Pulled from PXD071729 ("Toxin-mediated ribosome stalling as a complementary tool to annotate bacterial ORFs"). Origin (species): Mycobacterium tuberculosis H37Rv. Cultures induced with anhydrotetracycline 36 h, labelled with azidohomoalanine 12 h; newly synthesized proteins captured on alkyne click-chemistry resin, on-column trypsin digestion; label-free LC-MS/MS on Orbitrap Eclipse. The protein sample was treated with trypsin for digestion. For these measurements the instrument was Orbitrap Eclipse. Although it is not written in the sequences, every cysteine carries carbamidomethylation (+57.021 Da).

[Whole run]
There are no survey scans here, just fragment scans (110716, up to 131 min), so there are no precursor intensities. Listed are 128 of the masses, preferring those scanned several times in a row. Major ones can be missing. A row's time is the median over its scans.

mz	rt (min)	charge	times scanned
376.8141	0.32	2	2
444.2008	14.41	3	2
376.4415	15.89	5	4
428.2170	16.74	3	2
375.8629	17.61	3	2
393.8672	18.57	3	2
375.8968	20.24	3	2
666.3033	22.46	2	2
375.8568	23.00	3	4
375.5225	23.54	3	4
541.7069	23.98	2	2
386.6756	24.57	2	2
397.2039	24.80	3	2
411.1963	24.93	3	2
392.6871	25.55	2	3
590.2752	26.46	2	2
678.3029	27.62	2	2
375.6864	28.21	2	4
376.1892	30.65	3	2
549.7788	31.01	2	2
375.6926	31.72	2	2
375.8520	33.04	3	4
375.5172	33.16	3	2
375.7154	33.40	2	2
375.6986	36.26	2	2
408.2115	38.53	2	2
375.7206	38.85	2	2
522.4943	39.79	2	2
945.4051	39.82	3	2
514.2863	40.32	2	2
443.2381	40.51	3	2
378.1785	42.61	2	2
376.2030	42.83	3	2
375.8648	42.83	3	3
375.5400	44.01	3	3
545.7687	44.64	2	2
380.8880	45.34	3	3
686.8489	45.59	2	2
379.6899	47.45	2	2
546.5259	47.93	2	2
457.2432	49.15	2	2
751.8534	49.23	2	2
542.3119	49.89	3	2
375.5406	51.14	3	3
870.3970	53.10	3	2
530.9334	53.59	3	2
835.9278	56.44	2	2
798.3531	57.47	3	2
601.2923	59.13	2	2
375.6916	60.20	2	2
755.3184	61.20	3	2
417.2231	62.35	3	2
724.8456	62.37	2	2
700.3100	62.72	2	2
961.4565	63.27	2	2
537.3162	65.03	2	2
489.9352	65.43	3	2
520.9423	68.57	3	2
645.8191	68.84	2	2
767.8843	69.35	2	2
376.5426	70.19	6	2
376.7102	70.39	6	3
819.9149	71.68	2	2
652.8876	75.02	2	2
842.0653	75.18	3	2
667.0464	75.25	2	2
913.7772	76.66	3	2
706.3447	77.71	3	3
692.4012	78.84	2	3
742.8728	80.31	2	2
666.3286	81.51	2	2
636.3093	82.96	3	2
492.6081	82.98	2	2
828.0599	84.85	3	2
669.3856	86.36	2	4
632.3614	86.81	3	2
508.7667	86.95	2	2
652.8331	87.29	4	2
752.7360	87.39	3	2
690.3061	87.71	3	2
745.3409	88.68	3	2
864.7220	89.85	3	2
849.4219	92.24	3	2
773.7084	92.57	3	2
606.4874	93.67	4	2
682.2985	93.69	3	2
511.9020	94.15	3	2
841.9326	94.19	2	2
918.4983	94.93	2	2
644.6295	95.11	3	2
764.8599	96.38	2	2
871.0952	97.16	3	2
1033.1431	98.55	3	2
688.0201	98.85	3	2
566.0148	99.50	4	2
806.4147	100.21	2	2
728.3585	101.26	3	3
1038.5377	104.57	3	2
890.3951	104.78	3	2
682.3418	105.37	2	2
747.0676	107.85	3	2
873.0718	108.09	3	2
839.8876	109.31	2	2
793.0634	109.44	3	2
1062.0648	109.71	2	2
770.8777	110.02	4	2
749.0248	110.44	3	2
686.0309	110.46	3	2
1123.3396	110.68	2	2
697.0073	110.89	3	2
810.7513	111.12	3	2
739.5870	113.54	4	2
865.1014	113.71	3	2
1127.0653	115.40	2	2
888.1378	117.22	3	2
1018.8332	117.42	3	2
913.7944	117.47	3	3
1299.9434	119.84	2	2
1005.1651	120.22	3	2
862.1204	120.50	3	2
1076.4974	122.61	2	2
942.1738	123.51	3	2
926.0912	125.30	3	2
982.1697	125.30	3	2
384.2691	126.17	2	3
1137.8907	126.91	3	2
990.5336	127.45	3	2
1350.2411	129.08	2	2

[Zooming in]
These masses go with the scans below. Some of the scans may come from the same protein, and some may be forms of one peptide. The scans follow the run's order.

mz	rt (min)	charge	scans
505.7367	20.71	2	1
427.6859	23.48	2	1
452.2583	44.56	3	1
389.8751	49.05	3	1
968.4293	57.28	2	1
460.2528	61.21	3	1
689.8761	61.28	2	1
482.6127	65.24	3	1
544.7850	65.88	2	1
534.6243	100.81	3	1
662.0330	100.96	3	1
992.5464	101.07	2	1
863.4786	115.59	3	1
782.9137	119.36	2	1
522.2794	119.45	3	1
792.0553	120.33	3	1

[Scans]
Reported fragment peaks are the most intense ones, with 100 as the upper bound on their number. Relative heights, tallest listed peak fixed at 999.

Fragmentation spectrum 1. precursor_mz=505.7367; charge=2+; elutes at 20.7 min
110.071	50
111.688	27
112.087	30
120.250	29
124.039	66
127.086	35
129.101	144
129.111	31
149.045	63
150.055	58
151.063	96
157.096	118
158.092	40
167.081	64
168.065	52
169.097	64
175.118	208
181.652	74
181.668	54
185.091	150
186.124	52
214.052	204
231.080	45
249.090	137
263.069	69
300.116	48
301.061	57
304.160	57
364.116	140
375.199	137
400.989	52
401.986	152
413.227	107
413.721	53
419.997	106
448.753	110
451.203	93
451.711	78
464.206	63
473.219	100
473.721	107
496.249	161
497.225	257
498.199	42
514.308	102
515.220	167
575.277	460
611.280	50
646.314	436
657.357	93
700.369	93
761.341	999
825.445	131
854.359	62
Peaks accounted for:
prec-NH3²⁺: 497.225
y1: 175.118
b4: 515.220
y4: 496.249
y7: 854.359
y5: 611.280
b4-NH3: 498.199
y1-NH3: 158.092
a1: 129.111
imm. R-NH3: 112.087
Interpretation: RQDDFSSR
Match confidence: high
From: Phosphatidylglycerol--prolipoprotein diacylglyceryl transferase (lgt, P9WK93)
Likely also present: TM[Oxidation]DAAEAER [z=2] - b2 249.090, y2 304.160, b3 364.116, y3 375.199, y5 575.277, y6 646.314, y7 761.341

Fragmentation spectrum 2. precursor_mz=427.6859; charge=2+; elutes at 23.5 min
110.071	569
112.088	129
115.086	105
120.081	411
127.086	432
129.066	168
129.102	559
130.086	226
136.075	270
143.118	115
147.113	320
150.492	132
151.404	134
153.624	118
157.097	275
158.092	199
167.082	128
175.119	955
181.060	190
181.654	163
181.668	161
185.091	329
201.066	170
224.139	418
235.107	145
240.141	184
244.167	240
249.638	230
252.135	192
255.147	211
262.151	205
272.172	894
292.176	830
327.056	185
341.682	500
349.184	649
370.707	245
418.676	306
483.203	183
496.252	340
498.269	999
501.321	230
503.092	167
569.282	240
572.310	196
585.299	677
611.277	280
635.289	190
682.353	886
Against scan 1, this peptide measures about 156.10 Da lighter. Recurring here: scan 1's y1, y4 and y5.
Peaks accounted for:
y1: 175.119
y3: 349.184
imm. F: 120.081
y4: 496.252
prec-H2O²⁺: 418.676
y5: 611.277
y2: 262.151
y1-NH3: 158.092
imm. R-NH3: 112.088
Interpretation: QDDFSSR
Match confidence: high
From: Phosphatidylglycerol--prolipoprotein diacylglyceryl transferase (lgt, P9WK93)

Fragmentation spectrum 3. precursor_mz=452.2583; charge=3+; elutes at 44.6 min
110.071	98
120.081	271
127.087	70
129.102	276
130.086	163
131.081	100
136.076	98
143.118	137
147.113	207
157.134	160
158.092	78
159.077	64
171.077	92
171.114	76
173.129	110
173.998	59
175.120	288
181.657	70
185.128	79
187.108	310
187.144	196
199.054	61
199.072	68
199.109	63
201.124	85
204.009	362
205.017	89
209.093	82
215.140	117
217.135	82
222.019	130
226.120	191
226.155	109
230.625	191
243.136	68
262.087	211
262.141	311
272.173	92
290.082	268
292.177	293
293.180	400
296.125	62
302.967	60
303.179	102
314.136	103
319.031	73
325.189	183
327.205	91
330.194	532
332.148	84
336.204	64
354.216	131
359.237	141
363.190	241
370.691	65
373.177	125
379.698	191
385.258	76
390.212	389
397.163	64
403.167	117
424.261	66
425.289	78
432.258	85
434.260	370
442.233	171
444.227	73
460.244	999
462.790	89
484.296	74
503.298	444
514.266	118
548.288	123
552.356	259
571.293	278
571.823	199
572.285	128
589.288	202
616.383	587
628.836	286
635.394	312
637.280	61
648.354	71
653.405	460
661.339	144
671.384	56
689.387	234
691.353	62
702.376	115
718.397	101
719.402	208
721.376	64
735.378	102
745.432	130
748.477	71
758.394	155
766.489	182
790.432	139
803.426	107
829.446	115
Peaks accounted for:
y4: 460.244
b6: 653.405
b6-H2O: 635.394
y2: 262.141
y1-H2O: 129.102
b5: 552.356
y3: 363.190
y1: 147.113
y5: 589.288
y4²⁺: 230.625
int(PQV): 325.189
b7: 766.489
y4-H2O: 442.233
y1-NH3: 130.086
b3: 354.216
y6: 702.376
b2: 226.155
y7: 803.426
int(PTD): 314.136
b6²⁺: 327.205
b7-H2O: 748.477
int(PQVV): 424.261
b3-H2O: 336.204
int(PTD-H2O): 296.125
Interpretation: KPQVVTIEPTDK
Match confidence: high
From: Conserved protein (Rv1906c, O07726)
Likely also present: CELLSGAR [z=2] - y1 175.120, b2 290.082, y3 303.179, y4 390.212, b3 403.167, y5 503.298, y6 616.383

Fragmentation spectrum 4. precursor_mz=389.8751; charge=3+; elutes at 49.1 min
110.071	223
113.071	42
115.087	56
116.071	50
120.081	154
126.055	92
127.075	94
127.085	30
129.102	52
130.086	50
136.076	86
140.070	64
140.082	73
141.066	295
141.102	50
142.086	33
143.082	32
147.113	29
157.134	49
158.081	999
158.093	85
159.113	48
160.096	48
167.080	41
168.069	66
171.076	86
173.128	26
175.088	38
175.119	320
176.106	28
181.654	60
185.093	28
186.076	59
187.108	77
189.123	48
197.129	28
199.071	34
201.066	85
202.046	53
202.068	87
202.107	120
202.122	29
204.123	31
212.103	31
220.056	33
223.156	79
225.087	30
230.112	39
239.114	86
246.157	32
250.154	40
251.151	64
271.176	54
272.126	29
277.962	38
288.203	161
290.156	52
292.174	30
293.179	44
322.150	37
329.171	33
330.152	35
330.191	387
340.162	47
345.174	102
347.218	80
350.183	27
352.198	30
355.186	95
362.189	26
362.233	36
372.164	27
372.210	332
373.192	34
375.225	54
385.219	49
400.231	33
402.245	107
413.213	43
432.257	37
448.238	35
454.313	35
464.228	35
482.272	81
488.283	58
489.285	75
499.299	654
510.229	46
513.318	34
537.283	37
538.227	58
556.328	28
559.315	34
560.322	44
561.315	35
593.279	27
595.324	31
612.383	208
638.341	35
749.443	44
Peaks accounted for:
y4: 499.299
y1: 175.119
imm. H: 110.071
y5: 612.383
y2: 288.203
y3: 402.245
y1-NH3: 158.093
y4-NH3: 482.272
b5-H2O: 538.227
y2-NH3: 271.176
y6²⁺: 375.225
y3-NH3: 385.219
int(TTH): 340.162
y6: 749.443
y4²⁺: 250.154
int(TTH-H2O): 322.150
b2-H2O: 199.071
int(THL): 352.198
Interpretation: ESTTHLPNLR
Match confidence: high
From: Phosphopantetheine adenylyltransferase (coaD, P9WPA5)

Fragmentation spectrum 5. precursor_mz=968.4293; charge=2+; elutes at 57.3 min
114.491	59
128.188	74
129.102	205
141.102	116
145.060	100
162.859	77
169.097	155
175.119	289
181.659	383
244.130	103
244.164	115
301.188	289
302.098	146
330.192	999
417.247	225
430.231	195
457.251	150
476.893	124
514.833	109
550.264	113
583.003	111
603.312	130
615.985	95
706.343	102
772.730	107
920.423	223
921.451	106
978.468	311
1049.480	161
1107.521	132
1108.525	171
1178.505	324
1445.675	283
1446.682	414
Peaks accounted for:
y13 13C: 1446.682
y10: 1178.505
y1: 175.119
y13: 1445.675
y3: 417.247
y8: 920.423
y9: 1049.480
b3: 302.098
y5: 603.312
a2: 145.060
Interpretation: DGESTPAVEETSEADIER picked at isotope +1
Match confidence: fairly high
From: Phosphatidylglycerol--prolipoprotein diacylglyceryl transferase (lgt, P9WK93)

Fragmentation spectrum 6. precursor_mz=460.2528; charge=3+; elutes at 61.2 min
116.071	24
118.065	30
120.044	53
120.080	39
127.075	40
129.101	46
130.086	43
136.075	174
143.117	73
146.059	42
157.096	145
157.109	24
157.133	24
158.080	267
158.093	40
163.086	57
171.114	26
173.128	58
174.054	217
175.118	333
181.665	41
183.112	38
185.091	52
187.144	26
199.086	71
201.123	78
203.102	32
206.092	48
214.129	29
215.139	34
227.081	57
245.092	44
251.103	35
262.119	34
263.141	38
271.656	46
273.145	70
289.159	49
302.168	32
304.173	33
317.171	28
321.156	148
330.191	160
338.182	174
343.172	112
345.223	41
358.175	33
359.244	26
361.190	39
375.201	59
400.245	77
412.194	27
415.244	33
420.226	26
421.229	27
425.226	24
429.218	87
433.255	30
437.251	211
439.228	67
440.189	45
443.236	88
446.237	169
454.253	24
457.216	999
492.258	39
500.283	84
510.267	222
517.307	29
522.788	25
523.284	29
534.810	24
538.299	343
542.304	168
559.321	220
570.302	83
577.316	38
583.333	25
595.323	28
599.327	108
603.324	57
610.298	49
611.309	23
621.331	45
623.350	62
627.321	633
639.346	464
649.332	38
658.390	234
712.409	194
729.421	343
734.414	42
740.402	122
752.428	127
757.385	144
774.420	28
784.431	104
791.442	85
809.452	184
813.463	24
Peaks accounted for:
b4: 457.216
b6: 627.321
y5: 639.346
y4: 538.299
y1: 175.118
y3: 437.251
a7: 712.409
y7: 809.452
y2: 338.182
imm. Y: 136.075
a5: 542.304
y2-NH3: 321.156
y6: 752.428
b7: 740.402
b3: 343.172
a6: 599.327
a4: 429.218
y7-H2O: 791.442
b5: 570.302
int(TV): 201.123
int(IG-CO): 143.117
int(TV-CO): 173.128
b3-H2O²⁺: 163.086
int(TT-H2O): 185.091
b6-NH3: 610.298
y5-H2O: 621.331
b4-NH3: 440.189
y6-H2O: 734.414
y1-NH3: 158.093
int(TV-H2O): 183.112
int(VY): 263.141
int(LT): 215.139
int(TT): 203.102
b2: 214.129
b8²⁺: 421.229
y3-NH3: 420.226
int(LT-CO): 187.144
int(IG): 171.114
y1-H2O: 157.109
prec-H2O³⁺: 454.253
Interpretation: RGENIGLTTVYR
Match confidence: high
From: Zinc uptake regulation protein (zur, P9WN85)

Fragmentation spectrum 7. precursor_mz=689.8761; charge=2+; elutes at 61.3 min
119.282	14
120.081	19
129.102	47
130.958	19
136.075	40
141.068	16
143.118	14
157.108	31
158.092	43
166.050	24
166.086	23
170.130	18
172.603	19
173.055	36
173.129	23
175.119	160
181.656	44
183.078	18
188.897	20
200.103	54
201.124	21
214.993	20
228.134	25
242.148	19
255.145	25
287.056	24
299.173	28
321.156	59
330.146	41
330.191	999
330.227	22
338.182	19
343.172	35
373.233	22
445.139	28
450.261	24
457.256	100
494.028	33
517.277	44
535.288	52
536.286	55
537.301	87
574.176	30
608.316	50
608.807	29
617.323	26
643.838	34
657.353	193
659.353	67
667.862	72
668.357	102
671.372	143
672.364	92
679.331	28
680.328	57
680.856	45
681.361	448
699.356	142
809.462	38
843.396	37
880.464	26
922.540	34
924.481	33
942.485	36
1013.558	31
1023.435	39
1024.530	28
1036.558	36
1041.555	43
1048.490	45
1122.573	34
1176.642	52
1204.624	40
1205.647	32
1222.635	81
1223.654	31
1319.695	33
The same neutral mass as scan 6, at another charge and at about the same time. The peaks in common include that scan's b3, y1, y2 and y7.
Peaks accounted for:
prec-NH3²⁺: 681.361
y1: 175.119
y11: 1222.635
y2-NH3: 321.156
b10: 1041.555
y1-NH3: 158.092
imm. Y: 136.075
b11: 1204.624
y7: 809.462
y9: 1036.558
b9: 942.485
b3: 343.172
y8: 922.540
b9-H2O: 924.481
y1-H2O: 157.108
b10-NH3: 1024.530
y2: 338.182
Interpretation: RGENIGLTTVYR
Match confidence: high
From: Zinc uptake regulation protein (zur, P9WN85)

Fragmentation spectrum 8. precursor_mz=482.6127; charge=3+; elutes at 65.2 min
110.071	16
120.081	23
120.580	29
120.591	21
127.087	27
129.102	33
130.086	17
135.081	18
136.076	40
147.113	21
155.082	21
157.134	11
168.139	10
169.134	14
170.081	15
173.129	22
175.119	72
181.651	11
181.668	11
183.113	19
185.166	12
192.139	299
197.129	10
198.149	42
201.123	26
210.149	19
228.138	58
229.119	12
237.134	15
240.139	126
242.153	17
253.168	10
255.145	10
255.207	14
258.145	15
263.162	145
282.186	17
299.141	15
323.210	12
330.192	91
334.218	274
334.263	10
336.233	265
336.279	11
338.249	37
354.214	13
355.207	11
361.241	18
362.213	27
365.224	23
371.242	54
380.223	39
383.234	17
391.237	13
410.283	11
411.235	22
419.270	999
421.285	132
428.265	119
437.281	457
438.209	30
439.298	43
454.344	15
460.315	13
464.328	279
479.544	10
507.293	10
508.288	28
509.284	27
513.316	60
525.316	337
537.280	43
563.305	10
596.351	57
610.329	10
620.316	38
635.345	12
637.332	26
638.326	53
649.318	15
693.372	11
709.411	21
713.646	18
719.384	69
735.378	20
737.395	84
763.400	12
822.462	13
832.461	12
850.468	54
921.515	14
Peaks accounted for:
y5: 525.316
y5²⁺: 263.162
y4: 428.265
b8: 737.395
y1: 175.119
b8-H2O: 719.384
y6: 596.351
y3: 371.242
b7: 638.326
b6: 537.280
b7-H2O: 620.316
b5: 438.209
y5-NH3: 508.288
a6: 509.284
y4-NH3: 411.235
imm. H: 110.071
b10: 921.515
y3-NH3: 354.214
b9-H2O: 832.461
a7: 610.329
Interpretation: GSGVHVTVLAPGPVR
Match confidence: high
From: Probable short-chain type dehydrogenase/reductase (Rv2509, I6Y9I3)

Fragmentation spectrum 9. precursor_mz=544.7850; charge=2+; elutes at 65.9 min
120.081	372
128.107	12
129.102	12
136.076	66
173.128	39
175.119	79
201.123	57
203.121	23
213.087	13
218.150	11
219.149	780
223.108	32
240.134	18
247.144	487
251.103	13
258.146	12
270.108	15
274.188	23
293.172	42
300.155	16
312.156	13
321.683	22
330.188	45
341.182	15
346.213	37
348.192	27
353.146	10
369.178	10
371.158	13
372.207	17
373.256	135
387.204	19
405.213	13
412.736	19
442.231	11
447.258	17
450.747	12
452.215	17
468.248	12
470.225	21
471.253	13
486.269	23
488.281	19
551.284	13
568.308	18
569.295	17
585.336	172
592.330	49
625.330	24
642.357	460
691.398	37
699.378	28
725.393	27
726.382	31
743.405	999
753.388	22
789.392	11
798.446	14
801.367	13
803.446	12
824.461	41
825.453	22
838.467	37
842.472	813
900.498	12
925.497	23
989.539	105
Peaks accounted for:
imm. F: 120.081
imm. Y: 136.076
y2-NH3: 201.123
y6: 592.330
y8: 838.467
y7: 691.398
a2: 223.108
y9: 925.497
b2: 251.103
y1-H2O: 129.102
y2: 218.150
Interpretation: YSFVSSSLAK
Match confidence: fairly high
From: Phosphopantetheine adenylyltransferase (coaD, P9WPA5)
Likely also present: VFVTGPDVVR [z=2] - y1 175.119, b2 247.144, y2 274.188, b3 346.213, y3 373.256, b4 447.258, y4 488.281, y5 585.336, y6 642.357, y7 743.405, y8 842.472, y9 989.539

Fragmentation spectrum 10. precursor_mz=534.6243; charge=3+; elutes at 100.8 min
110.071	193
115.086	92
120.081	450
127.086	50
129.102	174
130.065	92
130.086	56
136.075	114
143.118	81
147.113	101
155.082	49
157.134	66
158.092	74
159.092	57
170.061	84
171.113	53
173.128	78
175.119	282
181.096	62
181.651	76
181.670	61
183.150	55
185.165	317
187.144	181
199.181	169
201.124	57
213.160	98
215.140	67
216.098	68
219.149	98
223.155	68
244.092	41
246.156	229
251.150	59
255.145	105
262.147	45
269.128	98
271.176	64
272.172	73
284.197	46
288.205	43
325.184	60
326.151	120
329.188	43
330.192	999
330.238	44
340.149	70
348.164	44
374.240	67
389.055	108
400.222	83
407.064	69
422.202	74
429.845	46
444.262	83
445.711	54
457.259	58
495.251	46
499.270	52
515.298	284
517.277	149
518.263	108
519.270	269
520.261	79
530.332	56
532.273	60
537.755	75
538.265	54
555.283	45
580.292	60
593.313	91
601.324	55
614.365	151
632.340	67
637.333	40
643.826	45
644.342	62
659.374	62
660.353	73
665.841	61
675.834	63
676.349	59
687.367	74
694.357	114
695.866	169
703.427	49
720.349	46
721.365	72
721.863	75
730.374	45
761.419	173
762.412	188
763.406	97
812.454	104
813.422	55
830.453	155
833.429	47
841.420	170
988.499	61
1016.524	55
Peaks accounted for:
imm. F: 120.081
y5: 515.298
y1: 175.119
imm. H: 110.071
y7: 761.419
b8: 841.420
y6: 614.365
b7: 694.357
y2-NH3: 255.145
b6: 593.313
y4: 444.262
y1-NH3: 158.092
y2: 272.172
a2: 223.155
b9: 988.499
b13²⁺: 665.841
b2: 251.150
y13²⁺: 676.349
a8: 813.422
Interpretation: HIAGVDTFFVATAPR
Match confidence: fairly high
From: Phosphopantetheine adenylyltransferase (coaD, P9WPA5)

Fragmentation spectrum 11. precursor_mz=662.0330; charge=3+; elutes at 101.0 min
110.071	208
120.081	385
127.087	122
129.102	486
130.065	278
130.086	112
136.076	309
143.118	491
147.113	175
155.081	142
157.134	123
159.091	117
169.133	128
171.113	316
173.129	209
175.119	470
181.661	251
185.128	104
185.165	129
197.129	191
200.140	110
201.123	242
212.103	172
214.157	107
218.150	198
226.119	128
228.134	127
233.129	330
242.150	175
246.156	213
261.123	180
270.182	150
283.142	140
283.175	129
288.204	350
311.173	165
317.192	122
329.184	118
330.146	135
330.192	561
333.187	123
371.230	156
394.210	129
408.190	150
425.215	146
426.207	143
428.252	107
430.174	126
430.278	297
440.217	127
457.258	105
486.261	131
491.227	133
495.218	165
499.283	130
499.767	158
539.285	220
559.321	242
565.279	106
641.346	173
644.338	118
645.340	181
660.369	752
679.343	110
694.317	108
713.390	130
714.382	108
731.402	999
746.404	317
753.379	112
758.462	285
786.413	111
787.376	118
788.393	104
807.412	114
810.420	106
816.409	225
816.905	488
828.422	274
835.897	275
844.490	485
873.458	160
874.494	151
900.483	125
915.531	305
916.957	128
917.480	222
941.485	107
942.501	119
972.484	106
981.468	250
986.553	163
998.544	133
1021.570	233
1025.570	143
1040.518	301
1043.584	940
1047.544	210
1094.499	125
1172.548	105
Peaks accounted for:
y7: 731.402
y11: 1043.584
y6: 660.369
a2: 143.118
y8: 844.490
y1: 175.119
b2: 171.113
y9: 915.531
y4: 430.278
b9: 828.422
y5: 559.321
y2: 246.156
int(IGA): 242.150
y10: 986.553
b4: 371.230
b3: 270.182
y11-H2O: 1025.570
b11: 998.544
y7-H2O: 713.390
b6: 499.283
y3: 317.192
int(VTGA): 329.184
b8: 714.382
b5: 428.252
b9-H2O: 810.420
Interpretation: AVVTGASQNIGAALATELAAR
Match confidence: high
From: Probable short-chain type dehydrogenase/reductase (Rv2509, I6Y9I3)

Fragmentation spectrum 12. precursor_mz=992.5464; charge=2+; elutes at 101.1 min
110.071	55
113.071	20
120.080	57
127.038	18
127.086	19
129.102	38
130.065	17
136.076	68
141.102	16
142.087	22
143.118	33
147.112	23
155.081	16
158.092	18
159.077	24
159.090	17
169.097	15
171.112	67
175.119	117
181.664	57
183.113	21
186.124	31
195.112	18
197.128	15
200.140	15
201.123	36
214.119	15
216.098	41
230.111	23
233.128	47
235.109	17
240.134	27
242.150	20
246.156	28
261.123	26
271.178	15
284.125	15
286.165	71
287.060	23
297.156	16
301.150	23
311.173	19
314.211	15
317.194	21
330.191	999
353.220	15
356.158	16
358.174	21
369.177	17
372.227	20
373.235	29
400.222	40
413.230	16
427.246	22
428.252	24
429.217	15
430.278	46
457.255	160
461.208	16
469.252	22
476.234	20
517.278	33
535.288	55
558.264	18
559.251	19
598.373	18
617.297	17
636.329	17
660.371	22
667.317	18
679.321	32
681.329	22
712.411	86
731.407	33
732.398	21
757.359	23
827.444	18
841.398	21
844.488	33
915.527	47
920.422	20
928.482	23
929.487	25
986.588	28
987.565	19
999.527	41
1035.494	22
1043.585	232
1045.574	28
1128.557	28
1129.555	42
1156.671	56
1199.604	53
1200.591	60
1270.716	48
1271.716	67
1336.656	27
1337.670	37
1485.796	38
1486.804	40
Same neutral mass as scan 11, in a different charge state and at about the same time. Recurring here: that scan's y2, y3, y4, y6, y7, y8, y9 and y11.
Peaks accounted for:
y11: 1043.585
y1: 175.119
y13 13C: 1271.716
b2: 171.112
y12: 1156.671
y13: 1270.716
y9: 915.527
y4: 430.278
int(GAS): 216.098
y15 13C: 1486.804
y15: 1485.796
a2: 143.118
y8: 844.488
y7: 731.407
y2: 246.156
b5: 428.252
y6: 660.371
y3: 317.194
int(IGA): 242.150
y1-NH3: 158.092
b4-H2O: 353.220
Interpretation: AVVTGASQNIGAALATELAAR
Match confidence: high
From: Probable short-chain type dehydrogenase/reductase (Rv2509, I6Y9I3)

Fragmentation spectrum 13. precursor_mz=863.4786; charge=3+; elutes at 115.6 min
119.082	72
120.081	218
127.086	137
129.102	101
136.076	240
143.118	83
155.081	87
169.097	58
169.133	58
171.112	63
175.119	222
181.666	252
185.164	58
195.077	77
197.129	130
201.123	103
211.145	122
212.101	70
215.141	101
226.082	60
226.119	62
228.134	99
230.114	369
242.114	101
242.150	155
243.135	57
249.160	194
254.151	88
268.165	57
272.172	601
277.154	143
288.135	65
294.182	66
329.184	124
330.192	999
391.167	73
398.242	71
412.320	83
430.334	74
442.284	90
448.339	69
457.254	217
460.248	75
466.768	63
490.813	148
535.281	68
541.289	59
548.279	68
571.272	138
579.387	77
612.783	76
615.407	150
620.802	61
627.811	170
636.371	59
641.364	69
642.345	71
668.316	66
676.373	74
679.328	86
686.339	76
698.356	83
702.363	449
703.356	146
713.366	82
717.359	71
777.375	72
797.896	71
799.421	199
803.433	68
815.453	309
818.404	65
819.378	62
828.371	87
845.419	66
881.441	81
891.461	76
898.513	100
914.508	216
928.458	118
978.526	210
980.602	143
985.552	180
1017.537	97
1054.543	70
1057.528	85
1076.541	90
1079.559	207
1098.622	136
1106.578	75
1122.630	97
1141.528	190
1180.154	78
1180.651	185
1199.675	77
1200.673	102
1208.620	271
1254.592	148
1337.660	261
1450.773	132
Peaks accounted for:
y6: 702.363
b2: 230.114
y7: 815.453
y1: 175.119
y8: 914.508
y22²⁺ 13C: 1180.651
y9: 985.552
y10: 1098.622
b3: 329.184
y11 13C: 1200.673
y22²⁺: 1180.154
y11: 1199.675
b2-H2O: 212.101
y4: 548.279
Interpretation: TQVQLNAVAVHDLTLAVLPGMIER
Match confidence: fairly high
From: Probable short-chain type dehydrogenase/reductase (Rv2509, I6Y9I3)

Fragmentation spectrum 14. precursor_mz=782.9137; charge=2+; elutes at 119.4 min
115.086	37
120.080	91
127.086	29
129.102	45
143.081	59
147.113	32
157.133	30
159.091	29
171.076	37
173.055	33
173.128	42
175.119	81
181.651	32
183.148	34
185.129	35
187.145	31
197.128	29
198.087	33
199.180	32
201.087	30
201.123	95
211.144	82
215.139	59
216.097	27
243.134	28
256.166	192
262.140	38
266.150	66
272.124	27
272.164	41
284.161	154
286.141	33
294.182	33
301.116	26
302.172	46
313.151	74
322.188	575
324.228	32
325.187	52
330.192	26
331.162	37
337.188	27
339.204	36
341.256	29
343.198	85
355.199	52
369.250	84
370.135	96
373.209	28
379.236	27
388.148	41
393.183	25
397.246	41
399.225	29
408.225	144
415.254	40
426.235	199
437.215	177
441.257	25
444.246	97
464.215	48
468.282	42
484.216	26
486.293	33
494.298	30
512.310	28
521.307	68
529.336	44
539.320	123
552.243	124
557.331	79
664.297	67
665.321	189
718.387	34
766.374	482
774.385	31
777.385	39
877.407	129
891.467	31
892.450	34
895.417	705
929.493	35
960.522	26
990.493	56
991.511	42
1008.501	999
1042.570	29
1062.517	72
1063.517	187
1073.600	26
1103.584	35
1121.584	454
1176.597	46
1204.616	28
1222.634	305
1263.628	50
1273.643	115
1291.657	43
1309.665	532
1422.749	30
Peaks accounted for:
y8: 1008.501
y7: 895.417
y2: 322.188
y11: 1309.665
y6: 766.374
y9: 1121.584
y10: 1222.634
b5-H2O: 426.235
b3: 256.166
y5: 665.321
y3: 437.215
int(IST-H2O): 284.161
y7-H2O: 877.407
y4: 552.243
b6-H2O: 539.320
b5: 444.246
int(IS): 201.123
imm. F: 120.080
b4: 343.198
y1: 175.119
b6: 557.331
b2: 143.081
int(TL): 215.139
y8-H2O: 990.493
b4-H2O: 325.187
int(IST): 302.172
a6: 529.336
y11-H2O: 1291.657
int(IS-CO): 173.128
int(ISTL): 415.254
a2: 115.086
y9-H2O: 1103.584
int(AI): 185.129
int(TL-CO): 187.145
y12: 1422.749
int(AI-CO): 157.133
int(TL-H2O): 197.128
y10-H2O: 1204.616
int(LE): 243.134
int(AIST): 373.209
Interpretation: AAISTLLETLDDFR
Match confidence: high
From: Zinc uptake regulation protein (zur, P9WN85)

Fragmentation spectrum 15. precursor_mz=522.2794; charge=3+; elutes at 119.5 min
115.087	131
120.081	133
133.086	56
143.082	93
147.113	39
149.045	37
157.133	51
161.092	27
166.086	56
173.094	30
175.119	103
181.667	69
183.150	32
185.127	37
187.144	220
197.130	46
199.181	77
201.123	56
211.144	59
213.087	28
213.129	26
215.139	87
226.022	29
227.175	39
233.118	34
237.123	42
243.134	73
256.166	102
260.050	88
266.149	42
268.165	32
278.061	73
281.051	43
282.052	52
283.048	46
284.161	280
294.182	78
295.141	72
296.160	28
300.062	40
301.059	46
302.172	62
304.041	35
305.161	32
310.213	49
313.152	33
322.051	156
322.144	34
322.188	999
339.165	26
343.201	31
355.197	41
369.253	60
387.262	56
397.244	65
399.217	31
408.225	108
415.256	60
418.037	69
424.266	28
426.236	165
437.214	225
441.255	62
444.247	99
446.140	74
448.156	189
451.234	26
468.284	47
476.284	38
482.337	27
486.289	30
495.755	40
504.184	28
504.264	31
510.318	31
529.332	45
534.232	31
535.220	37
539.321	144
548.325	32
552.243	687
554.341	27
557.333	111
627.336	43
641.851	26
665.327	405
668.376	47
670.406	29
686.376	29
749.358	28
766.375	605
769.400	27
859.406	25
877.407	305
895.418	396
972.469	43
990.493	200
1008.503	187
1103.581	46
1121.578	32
Same neutral mass as scan 14, at another charge and at about the same time. The peaks in common include that scan's y2, y3, y4, y5, y6, y7, y8 and y9.
Peaks accounted for:
y2: 322.188
y4: 552.243
y6: 766.375
y5: 665.327
y7: 895.418
y7-H2O: 877.407
int(IST-H2O): 284.161
y3: 437.214
int(TL-CO): 187.144
y8-H2O: 990.493
y8: 1008.503
b5-H2O: 426.236
b6-H2O: 539.321
imm. F: 120.081
a2: 115.087
b6: 557.333
y1: 175.119
b3: 256.166
b5: 444.247
b2: 143.082
int(TL): 215.139
int(LL-CO): 199.181
int(LE): 243.134
int(IST): 302.172
int(ISTL): 415.256
int(IS): 201.123
int(AI-CO): 157.133
y9-H2O: 1103.581
int(TL-H2O): 197.130
a6: 529.332
y8-H2O²⁺: 495.755
int(LL): 227.175
y4-NH3: 535.220
int(AI): 185.127
y2-NH3: 305.161
y9: 1121.578
y4-H2O: 534.232
b4: 343.201
Interpretation: AAISTLLETLDDFR
Match confidence: high
From: Zinc uptake regulation protein (zur, P9WN85)

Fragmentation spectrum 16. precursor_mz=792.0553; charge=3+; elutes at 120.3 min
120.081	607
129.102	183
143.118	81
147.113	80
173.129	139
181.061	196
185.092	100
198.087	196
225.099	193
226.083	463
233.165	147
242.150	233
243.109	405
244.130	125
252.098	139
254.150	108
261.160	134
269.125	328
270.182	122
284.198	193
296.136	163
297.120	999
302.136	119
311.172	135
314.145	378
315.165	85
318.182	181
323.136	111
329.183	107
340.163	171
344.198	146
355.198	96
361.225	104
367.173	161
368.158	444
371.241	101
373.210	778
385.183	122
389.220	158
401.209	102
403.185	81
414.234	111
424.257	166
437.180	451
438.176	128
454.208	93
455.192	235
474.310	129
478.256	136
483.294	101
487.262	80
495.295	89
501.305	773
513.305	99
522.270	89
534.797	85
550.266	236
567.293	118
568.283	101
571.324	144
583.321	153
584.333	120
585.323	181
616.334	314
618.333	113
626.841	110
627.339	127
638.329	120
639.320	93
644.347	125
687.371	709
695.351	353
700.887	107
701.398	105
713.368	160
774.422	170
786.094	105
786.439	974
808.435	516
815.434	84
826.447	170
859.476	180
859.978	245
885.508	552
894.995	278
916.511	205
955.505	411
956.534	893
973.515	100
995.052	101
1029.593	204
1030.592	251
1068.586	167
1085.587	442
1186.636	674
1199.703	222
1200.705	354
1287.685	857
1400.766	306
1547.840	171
Peaks accounted for:
y10: 1186.636
imm. F: 120.081
y9: 1085.587
b4-H2O: 311.172
b4: 329.183
Interpretation: TGAVCPGSFDPVTLGHVDIFER
Match confidence: low
From: Phosphopantetheine adenylyltransferase (coaD, P9WPA5), if the peptide is right
Likely also present: LGLVGLINTLALEGAK [z=2] - y1 147.113, b3 284.198, y9 916.511, y10 1029.593, y12 1199.703

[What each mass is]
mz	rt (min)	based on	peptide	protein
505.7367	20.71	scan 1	RQDDFSSR	lgt
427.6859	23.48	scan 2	QDDFSSR	lgt
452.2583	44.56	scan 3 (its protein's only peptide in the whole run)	KPQVVTIEPTDK	Conserved protein (O07726) (rests on one peptide)
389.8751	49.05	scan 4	ESTTHLPNLR	coaD
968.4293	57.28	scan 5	DGESTPAVEETSEADIER picked at isotope +1	lgt
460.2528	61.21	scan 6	RGENIGLTTVYR	zur
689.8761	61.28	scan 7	RGENIGLTTVYR	zur
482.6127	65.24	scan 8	GSGVHVTVLAPGPVR	Probable short-chain type dehydrogenase/reductase (I6Y9I3)
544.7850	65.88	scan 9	YSFVSSSLAK	coaD
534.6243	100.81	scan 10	HIAGVDTFFVATAPR	coaD
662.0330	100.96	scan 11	AVVTGASQNIGAALATELAAR	Probable short-chain type dehydrogenase/reductase (I6Y9I3)
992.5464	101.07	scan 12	AVVTGASQNIGAALATELAAR	Probable short-chain type dehydrogenase/reductase (I6Y9I3)
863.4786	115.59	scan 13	TQVQLNAVAVHDLTLAVLPGMIER	Probable short-chain type dehydrogenase/reductase (I6Y9I3)
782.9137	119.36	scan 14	AAISTLLETLDDFR	zur
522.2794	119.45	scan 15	AAISTLLETLDDFR	zur
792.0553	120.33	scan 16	TGAVCPGSFDPVTLGHVDIFER (uncertain)	coaD, if the peptide is right

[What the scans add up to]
- Scans 1, 2 and 5: 3 peptides of Phosphatidylglycerol--prolipoprotein diacylglyceryl transferase (lgt, P9WK93). These scans cover residues 356-373 and 449-456 of its 468 residues.
- Scans 4, 9 and 10: 3 peptides of Phosphopantetheine adenylyltransferase (coaD, P9WPA5). These scans cover residues 56-65 and 107-131 of its 161 residues. Scan 16 may belong here too.
- Scans 6, 7, 14 and 15: 2 peptides of Zinc uptake regulation protein (zur, P9WN85). These scans cover residues 13-26 and 38-49 of its 130 residues.
- Scans 8, 11, 12 and 13: 3 peptides of Probable short-chain type dehydrogenase/reductase (Rv2509, I6Y9I3). These scans cover residues 12-32, 111-134 and 177-191 of its 268 residues.